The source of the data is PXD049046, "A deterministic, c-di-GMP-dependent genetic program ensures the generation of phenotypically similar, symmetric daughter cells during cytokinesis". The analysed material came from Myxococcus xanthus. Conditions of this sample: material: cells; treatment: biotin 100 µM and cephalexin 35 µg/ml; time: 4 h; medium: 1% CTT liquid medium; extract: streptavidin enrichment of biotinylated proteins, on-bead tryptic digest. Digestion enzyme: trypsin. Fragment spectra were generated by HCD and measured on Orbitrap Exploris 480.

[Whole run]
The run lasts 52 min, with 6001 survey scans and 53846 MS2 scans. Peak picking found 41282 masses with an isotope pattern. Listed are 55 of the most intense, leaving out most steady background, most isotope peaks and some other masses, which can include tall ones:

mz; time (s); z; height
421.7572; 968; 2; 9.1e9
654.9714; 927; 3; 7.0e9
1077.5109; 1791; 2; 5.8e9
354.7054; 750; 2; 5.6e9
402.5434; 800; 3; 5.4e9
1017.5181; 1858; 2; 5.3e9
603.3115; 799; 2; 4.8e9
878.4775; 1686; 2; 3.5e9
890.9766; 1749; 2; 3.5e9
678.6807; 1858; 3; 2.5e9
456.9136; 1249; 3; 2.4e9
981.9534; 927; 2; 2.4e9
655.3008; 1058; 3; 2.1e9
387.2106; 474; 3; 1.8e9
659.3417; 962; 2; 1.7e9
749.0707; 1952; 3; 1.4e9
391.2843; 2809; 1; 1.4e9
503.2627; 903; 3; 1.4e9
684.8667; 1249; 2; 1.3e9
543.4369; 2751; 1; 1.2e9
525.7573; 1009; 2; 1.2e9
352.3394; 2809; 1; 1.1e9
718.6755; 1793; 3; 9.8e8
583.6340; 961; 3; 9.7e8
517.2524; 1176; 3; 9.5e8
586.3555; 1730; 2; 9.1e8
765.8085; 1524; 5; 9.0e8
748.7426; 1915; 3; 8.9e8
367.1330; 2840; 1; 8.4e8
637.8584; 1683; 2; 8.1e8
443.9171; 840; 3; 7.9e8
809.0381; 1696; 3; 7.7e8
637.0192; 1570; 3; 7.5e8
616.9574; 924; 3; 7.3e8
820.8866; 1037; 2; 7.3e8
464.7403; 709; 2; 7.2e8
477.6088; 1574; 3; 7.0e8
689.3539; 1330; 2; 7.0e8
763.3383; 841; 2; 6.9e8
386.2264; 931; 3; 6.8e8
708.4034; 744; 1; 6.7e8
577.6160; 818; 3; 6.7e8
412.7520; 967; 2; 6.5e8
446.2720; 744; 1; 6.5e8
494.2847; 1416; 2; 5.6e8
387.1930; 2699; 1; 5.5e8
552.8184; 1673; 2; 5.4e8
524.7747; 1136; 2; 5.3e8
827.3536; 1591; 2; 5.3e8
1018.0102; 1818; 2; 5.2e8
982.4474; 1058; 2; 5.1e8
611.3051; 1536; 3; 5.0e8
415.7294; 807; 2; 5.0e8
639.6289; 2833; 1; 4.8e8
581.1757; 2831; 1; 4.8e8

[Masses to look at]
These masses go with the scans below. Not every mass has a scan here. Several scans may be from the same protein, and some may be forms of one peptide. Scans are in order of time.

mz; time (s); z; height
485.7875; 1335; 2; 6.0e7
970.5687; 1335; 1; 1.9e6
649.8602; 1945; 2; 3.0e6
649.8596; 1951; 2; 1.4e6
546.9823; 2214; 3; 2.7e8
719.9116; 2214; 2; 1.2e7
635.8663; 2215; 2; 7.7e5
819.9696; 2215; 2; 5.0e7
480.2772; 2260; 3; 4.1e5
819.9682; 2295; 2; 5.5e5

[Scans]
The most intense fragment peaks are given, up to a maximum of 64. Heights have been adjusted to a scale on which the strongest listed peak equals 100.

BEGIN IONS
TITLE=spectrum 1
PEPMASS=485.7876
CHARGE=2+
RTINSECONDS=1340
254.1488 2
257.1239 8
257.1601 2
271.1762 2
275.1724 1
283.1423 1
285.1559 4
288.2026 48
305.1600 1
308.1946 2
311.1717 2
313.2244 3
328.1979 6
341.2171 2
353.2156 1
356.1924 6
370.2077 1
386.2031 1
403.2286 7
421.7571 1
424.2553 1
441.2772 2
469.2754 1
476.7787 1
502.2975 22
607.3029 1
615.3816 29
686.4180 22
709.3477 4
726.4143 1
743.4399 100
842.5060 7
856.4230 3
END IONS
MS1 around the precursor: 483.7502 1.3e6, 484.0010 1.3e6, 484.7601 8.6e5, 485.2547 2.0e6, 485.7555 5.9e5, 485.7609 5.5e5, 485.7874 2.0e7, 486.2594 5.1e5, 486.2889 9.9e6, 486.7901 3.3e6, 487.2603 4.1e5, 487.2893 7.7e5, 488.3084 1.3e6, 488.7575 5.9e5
Peptide call: GAVGAIVDLR
Chance of being right: 0.99
Could also be: -
Fragment annotation: 743.44 y7; 288.20 y2; 615.38 y5; 502.30 y4; 686.42 y6; 842.51 y8; 403.23 y3; 328.20 a5; 356.19 b5; 285.16 b4; 257.16 a4; 271.18 y2-NH3; 308.19 y5²⁺; 341.22 int. VGAI; 476.78 prec-H2O²⁺; 726.41 y7-NH3; 421.76 y8²⁺; 469.28 b6; 386.20 y3-NH3

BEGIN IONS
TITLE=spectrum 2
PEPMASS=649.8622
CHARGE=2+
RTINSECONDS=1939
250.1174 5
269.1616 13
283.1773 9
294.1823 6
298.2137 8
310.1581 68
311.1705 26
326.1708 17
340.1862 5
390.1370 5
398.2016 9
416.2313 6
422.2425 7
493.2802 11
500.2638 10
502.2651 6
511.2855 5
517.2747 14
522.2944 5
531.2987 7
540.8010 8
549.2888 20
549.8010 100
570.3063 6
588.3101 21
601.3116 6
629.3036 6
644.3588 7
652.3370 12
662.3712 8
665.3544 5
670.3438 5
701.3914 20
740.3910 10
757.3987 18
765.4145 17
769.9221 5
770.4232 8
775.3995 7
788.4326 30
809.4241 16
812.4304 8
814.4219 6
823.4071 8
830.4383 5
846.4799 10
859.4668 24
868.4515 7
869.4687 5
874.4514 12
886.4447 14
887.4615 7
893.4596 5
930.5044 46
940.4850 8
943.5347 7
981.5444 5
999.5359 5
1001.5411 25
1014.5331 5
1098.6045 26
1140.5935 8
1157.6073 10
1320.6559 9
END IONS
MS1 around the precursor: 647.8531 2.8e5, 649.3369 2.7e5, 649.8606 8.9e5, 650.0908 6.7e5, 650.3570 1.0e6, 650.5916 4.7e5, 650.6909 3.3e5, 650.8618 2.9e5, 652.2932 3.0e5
Peptide call: SIPAAASLATFIH
Chance of being right: 0.90
Could also be: -
Fragment annotation: 549.80 y11²⁺; 930.50 y9; 788.43 y7; 1098.60 y11; 311.17 int. PAAA; 1001.54 y10; 859.47 y8; 588.31 y5; 701.39 y6; 517.27 y4; 269.16 y2; 493.28 b6-H2O; 398.20 int. PAAAS; 540.80 y11-H2O²⁺; 770.42 y7-H2O; 422.24 b5-H2O; 570.31 y5-H2O; 416.23 y3; 511.29 b6

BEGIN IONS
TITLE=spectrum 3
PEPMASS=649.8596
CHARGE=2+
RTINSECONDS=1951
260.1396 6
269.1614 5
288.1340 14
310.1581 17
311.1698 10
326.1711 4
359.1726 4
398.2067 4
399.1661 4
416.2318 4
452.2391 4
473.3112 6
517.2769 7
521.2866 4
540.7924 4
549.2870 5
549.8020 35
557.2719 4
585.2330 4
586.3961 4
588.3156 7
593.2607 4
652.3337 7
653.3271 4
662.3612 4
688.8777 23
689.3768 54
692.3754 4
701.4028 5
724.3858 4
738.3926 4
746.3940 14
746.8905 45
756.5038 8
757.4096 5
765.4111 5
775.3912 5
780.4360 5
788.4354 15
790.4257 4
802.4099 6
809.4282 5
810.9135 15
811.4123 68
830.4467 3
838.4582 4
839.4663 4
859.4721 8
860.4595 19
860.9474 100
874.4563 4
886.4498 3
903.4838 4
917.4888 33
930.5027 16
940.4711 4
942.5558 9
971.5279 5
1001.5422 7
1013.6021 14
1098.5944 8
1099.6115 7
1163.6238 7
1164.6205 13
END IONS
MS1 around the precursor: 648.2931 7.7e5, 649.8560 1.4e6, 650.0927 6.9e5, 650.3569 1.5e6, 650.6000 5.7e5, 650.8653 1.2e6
Same precursor as scan 2 and at about the same time. Recurring here: scan 2's y5, y6, y7, y8, y9, y10, y11 and y11²⁺.
Peptide call: SIPAAASLATFIH
Chance of being right: 0.99
Could also be: -
Fragment annotation: 549.80 y11²⁺; 930.50 y9; 788.44 y7; 859.47 y8; 1098.59 y11; 588.32 y5; 1001.54 y10; 517.28 y4; 269.16 y2; 701.40 y6; 540.79 y11-H2O²⁺; 416.23 y3

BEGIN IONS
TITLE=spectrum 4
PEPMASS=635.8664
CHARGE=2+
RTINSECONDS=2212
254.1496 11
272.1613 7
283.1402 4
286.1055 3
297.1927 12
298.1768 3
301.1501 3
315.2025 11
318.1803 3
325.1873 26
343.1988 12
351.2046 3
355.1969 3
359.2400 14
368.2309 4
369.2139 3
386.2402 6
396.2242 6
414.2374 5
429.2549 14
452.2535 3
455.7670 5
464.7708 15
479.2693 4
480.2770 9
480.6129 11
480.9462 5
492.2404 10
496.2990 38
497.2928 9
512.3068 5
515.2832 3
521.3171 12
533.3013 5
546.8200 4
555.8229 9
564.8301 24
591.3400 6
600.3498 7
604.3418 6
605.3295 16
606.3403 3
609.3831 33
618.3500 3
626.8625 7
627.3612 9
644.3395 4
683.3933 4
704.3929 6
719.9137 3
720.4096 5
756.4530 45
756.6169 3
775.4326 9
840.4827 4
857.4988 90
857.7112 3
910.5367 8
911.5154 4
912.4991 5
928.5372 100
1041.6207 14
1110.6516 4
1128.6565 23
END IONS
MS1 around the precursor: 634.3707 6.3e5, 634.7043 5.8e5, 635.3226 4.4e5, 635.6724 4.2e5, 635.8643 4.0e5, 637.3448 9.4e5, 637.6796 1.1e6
Peptide call: AASLATFIHLAR
Chance of being right: 0.99
Could also be: -
Fragment annotation: 928.54 y8; 857.50 y7; 756.45 y6; 496.30 y4; 609.38 y5; 325.19 b4-H2O; 564.83 y10²⁺; 1128.66 y10; 464.77 y8²⁺; 359.24 y3; 429.25 y7²⁺; 1041.62 y9; 521.32 y9²⁺; 343.20 b4; 254.15 int. ASL-H2O; 315.20 a4; 775.43 b8; 555.82 y10-H2O²⁺; 627.36 prec-NH3²⁺; 910.54 y8-H2O; 272.16 int. ASL; 626.86 prec-H2O²⁺; 600.35 y11²⁺; 591.34 y11-H2O²⁺; 396.22 b5-H2O; 386.24 a5; 414.24 b5; 912.50 b9; 455.77 y8-H2O²⁺; 512.31 y9-H2O²⁺; 911.52 y8-NH3; 1110.65 y10-H2O; 840.48 y7-NH3; 479.27 y4-NH3; 644.34 b7-H2O; 515.28 b6

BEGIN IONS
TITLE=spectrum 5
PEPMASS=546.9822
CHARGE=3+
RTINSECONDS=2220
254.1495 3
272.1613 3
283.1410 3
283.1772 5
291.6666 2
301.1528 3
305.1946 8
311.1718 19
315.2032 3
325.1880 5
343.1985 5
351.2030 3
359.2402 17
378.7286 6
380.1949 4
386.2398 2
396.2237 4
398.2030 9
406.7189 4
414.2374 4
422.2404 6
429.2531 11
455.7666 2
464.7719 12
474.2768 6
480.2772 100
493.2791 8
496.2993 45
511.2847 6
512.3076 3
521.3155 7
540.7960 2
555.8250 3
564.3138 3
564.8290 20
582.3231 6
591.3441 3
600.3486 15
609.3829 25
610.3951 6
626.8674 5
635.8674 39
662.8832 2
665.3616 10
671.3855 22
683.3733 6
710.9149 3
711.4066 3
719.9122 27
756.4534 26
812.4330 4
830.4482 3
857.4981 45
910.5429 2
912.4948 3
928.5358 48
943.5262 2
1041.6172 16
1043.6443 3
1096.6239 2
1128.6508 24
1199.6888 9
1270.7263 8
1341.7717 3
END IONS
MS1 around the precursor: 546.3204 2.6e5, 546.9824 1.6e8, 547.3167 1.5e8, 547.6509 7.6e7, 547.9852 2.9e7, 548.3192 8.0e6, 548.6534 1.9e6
Against scan 2, this peptide measures about 340.21 Da heavier. The peaks in common include that scan's b6. Moved by the same mass: that scan's y2 to 609.38 (y5 here), y3 to 756.45 (y6 here), y4 to 857.50 (y7 here), y5 to 928.54 (y8 here), y6 to 1041.62 (y9 here).
Peptide call: SIPAAASLATFIHLAR
Chance of being right: 0.99
Could also be: -
Fragment annotation: 480.28 y14³⁺; 928.54 y8; 857.50 y7; 496.30 y4; 635.87 y12²⁺; 719.91 y14²⁺; 756.45 y6; 609.38 y5; 1128.65 y10; 671.39 y13²⁺; 564.83 y10²⁺; 311.17 int. PAAA; 359.24 y3; 1041.62 y9; 600.35 y11²⁺; 464.77 y8²⁺; 429.25 y7²⁺; 398.20 int. PAAAS; 1199.69 y11; 1270.73 y12; 493.28 b6-H2O; 305.19 y5²⁺; 521.32 y9²⁺; 422.24 b5-H2O; 511.28 b6; 378.73 y6²⁺; 343.20 int. AASL; 626.87 y12-H2O²⁺; 711.41 b8; 555.83 y10-H2O²⁺; 591.34 y11-H2O²⁺; 272.16 int. ASL; 254.15 int. ASL-H2O; 351.20 b4-H2O; 301.15 int. AAAS; 512.31 y9-H2O²⁺; 1341.77 y13; 455.77 y8-H2O²⁺

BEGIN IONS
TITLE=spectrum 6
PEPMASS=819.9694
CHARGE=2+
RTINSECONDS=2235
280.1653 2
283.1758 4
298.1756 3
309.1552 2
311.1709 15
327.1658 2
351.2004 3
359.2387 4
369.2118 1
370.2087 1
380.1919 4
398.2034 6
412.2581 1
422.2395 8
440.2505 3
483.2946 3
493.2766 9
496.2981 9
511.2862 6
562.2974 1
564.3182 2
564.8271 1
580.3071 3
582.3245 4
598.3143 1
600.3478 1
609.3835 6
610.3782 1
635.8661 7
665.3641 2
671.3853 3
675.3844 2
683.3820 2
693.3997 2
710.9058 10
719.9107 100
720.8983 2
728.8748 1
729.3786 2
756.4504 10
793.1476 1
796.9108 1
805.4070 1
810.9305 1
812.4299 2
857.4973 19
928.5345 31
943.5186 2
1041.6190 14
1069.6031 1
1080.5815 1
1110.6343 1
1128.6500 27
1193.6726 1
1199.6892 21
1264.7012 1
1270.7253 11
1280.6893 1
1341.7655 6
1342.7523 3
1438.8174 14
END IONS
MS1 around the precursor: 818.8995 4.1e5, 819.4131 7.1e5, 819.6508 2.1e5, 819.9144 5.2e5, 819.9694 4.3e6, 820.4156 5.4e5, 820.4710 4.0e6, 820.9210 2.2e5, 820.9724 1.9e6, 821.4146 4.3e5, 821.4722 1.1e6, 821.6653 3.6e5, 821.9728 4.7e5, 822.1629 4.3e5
The same neutral mass as scan 5, in a different charge state and at about the same time. The peaks in common include scan 5's y10²⁺, y11, y11²⁺, y12, y12²⁺, y13, y13²⁺ and y14²⁺.
Peptide call: SIPAAASLATFIHLAR
Chance of being right: 0.99
Could also be: -
Fragment annotation: 719.91 y14²⁺; 928.53 y8; 1128.65 y10; 1199.69 y11; 857.50 y7; 311.17 int. PAAA; 1438.82 y14; 1041.62 y9; 1270.73 y12; 756.45 y6; 710.91 y14-H2O²⁺; 493.28 b6-H2O; 496.30 y4; 422.24 b5-H2O; 635.87 y12²⁺; 1341.77 y13; 398.20 int. PAAAS; 511.29 b6; 609.38 y5; 359.24 y3; 298.18 b3; 351.20 b4-H2O; 580.31 b7-H2O; 671.39 y13²⁺; 483.29 a6; 440.25 b5; 280.17 b3-H2O; 369.21 b4; 600.35 y11²⁺; 1110.63 y10-H2O; 598.31 b7; 564.83 y10²⁺; 1280.69 b13; 412.26 a5

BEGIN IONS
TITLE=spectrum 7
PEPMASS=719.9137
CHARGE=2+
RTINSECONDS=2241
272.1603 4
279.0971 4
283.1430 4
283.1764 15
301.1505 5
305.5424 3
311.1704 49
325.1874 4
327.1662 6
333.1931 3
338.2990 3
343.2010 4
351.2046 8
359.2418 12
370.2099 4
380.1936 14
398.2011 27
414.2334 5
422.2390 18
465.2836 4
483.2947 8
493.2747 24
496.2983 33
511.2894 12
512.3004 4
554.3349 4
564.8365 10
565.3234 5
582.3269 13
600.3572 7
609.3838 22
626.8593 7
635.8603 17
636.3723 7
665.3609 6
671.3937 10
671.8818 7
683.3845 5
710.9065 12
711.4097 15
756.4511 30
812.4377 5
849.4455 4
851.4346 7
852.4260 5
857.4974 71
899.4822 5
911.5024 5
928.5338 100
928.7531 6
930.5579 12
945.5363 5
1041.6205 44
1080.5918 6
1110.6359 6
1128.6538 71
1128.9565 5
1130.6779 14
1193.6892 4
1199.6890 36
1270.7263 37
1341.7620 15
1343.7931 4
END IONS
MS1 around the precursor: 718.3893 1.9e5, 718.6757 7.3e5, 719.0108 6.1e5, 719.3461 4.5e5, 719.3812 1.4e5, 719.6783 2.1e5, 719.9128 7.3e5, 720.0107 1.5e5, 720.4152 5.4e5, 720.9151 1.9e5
Compared with scan 4, this peptide measures about 168.09 Da heavier. The two peak together, so the shorter may have broken off the longer in the ion source. The peaks in common include scan 4's y5, y6, y7, y8, y9, y10, y10²⁺ and y11²⁺. Moved by the same mass: scan 4's b4 to 511.29 (b6 here), b5 to 582.33 (b7 here), b6 to 683.38 (b8 here), b9 to 1080.59 (b11 here).
Peptide call: PAAASLATFIHLAR
Chance of being right: 0.99
Could also be: -
Fragment annotation: 928.53 y8; 857.50 y7; 1128.65 y10; 311.17 b4; 1041.62 y9; 1270.73 y12; 1199.69 y11; 496.30 y4; 756.45 y6; 398.20 b5; 493.27 b6-H2O; 609.38 y5; 635.86 y12²⁺; 1341.76 y13; 283.18 a4; 711.41 prec-NH3²⁺; 380.19 b5-H2O; 582.33 b7; 511.29 b6; 359.24 y3; 710.91 prec-H2O²⁺; 564.84 y10²⁺; 671.39 y13²⁺; 483.29 a6; 626.86 y12-H2O²⁺; 600.36 y11²⁺; 665.36 b8-H2O; 1110.64 y10-H2O; 1080.59 b11; 812.44 b9-H2O; 911.50 y8-NH3; 301.15 int. AAAS; 683.38 b8; 370.21 a5; 272.16 int. ASL; 1193.69 b12; 512.30 y9-H2O²⁺

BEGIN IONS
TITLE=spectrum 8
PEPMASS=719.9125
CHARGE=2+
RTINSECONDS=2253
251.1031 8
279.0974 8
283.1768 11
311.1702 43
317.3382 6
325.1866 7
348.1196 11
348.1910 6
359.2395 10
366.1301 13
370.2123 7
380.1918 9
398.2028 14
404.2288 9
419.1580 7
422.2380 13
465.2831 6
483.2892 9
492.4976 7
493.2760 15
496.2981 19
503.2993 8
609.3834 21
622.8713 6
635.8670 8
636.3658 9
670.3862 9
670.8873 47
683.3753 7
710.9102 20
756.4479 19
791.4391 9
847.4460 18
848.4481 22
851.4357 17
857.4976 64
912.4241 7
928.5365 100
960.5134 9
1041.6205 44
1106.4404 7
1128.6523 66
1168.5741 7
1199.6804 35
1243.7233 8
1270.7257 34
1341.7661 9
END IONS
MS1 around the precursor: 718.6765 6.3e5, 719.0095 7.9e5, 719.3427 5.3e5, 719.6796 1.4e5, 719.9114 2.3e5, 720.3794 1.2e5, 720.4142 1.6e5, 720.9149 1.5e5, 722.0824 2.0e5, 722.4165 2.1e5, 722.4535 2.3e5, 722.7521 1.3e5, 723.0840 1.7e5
The same precursor as scan 7 and at about the same time. Recurring here: scan 7's y7, y8, y9, y10, y11, y12, y12²⁺ and y13.
Peptide call: PAAASLATFIHLAR
Chance of being right: 0.99
Could also be: -
Fragment annotation: 928.54 y8; 1128.65 y10; 857.50 y7; 1041.62 y9; 311.17 b4; 1199.68 y11; 1270.73 y12; 609.38 y5; 710.91 prec-H2O²⁺; 496.30 y4; 756.45 y6; 493.28 b6-H2O; 398.20 b5; 283.18 a4; 359.24 y3; 636.37 y12²⁺ iso1; 380.19 b5-H2O; 1341.77 y13; 635.87 y12²⁺; 683.38 b8

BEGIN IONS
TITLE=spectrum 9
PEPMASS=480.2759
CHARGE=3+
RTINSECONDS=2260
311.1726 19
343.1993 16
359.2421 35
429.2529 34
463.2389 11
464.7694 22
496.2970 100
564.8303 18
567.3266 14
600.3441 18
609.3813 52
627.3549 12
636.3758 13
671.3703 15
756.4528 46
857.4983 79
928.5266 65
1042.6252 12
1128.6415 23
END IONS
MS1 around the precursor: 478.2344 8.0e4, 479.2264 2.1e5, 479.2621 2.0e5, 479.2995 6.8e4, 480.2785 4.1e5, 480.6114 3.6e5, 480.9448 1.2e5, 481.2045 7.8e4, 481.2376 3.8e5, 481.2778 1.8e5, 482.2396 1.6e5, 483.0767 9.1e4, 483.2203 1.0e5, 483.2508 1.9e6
Same neutral mass as scan 8, at another charge and at about the same time. The peaks in common include that scan's b4, y3, y4, y5, y6, y7, y8 and y10.
Peptide call: PAAASLATFIHLAR
Chance of being right: 0.99
Could also be: -
Fragment annotation: 496.30 y4; 857.50 y7; 928.53 y8; 609.38 y5; 756.45 y6; 359.24 y3; 429.25 y7²⁺; 1128.64 y10; 464.77 y8²⁺; 311.17 b4; 564.83 y10²⁺; 600.34 y11²⁺; 343.20 int. AASL; 627.35 y12-NH3²⁺

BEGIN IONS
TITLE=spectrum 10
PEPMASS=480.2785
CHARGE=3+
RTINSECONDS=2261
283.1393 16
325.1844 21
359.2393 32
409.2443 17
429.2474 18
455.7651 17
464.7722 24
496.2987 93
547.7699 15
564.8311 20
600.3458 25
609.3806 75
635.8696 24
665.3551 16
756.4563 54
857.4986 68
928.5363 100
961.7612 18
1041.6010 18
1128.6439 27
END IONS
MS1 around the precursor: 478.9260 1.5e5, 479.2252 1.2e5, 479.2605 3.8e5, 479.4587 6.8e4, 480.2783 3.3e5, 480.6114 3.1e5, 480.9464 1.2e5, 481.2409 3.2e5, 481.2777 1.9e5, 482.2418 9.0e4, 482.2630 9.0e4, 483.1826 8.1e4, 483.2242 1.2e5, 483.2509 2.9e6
Same neutral mass as scan 7, at another charge and at about the same time. Recurring here: scan 7's y6, y7, y8, y9, y10, y10²⁺, y11²⁺ and y12²⁺.
Peptide call: PAAASLATFIHLAR
Chance of being right: 0.99
Could also be: -
Fragment annotation: 928.54 y8; 496.30 y4; 609.38 y5; 857.50 y7; 756.46 y6; 359.24 y3; 1128.64 y10; 600.35 y11²⁺; 635.87 y12²⁺; 464.77 y8²⁺; 564.83 y10²⁺; 1041.60 y9; 429.25 y7²⁺; 455.77 y8-H2O²⁺; 665.36 b8-H2O

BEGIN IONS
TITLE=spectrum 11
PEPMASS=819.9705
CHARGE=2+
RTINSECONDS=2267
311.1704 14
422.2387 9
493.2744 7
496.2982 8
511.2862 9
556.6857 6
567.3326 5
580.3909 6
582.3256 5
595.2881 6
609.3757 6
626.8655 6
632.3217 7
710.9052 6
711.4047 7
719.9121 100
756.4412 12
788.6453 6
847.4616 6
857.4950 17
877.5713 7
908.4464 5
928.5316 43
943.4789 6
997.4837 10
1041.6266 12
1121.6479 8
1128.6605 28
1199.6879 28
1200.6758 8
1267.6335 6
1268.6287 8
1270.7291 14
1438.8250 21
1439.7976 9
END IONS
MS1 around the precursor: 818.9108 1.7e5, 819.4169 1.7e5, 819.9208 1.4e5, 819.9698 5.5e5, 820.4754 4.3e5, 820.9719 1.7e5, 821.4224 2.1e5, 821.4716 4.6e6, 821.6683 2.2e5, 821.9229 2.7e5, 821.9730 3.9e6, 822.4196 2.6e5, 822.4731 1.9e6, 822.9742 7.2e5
Same neutral mass as scan 5, at another charge. The peaks in common include scan 5's y6, y7, y8, y9, y10, y11, y12 and y14²⁺.
Peptide call: SIPAAASLATFIHLAR
Chance of being right: 0.99
Could also be: -
Fragment annotation: 719.91 y14²⁺; 928.53 y8; 1128.66 y10; 1199.69 y11; 1438.83 y14; 857.50 y7; 1270.73 y12; 311.17 int. PAAA; 1041.63 y9; 756.44 y6; 511.29 b6; 422.24 b5-H2O; 496.30 y4; 493.27 b6-H2O; 711.40 b8; 609.38 y5; 710.91 y14-H2O²⁺; 626.87 y12-H2O²⁺

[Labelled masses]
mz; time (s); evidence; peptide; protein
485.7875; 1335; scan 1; GAVGAIVDLR; diguanylate cyclase (Q1D632)
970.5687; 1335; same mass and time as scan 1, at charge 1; GAVGAIVDLR; diguanylate cyclase (Q1D632)
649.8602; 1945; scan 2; SIPAAASLATFIH; diguanylate cyclase (Q1D632)
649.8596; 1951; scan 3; SIPAAASLATFIH; diguanylate cyclase (Q1D632)
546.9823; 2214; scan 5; SIPAAASLATFIHLAR; diguanylate cyclase (Q1D632)
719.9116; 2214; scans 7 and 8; PAAASLATFIHLAR; diguanylate cyclase (Q1D632)
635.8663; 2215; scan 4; AASLATFIHLAR; diguanylate cyclase (Q1D632)
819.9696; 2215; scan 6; SIPAAASLATFIHLAR; diguanylate cyclase (Q1D632)
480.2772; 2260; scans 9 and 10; PAAASLATFIHLAR; diguanylate cyclase (Q1D632)
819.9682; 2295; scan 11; SIPAAASLATFIHLAR; diguanylate cyclase (Q1D632)

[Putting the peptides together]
- Scans 1, 2, 3, 4, 5, 6, 7, 8, 9, 10 and 11: 5 peptides of diguanylate cyclase (MXAN_3705, Q1D632). These scans cover residues 8-23 and 58-67 of its 710 residues.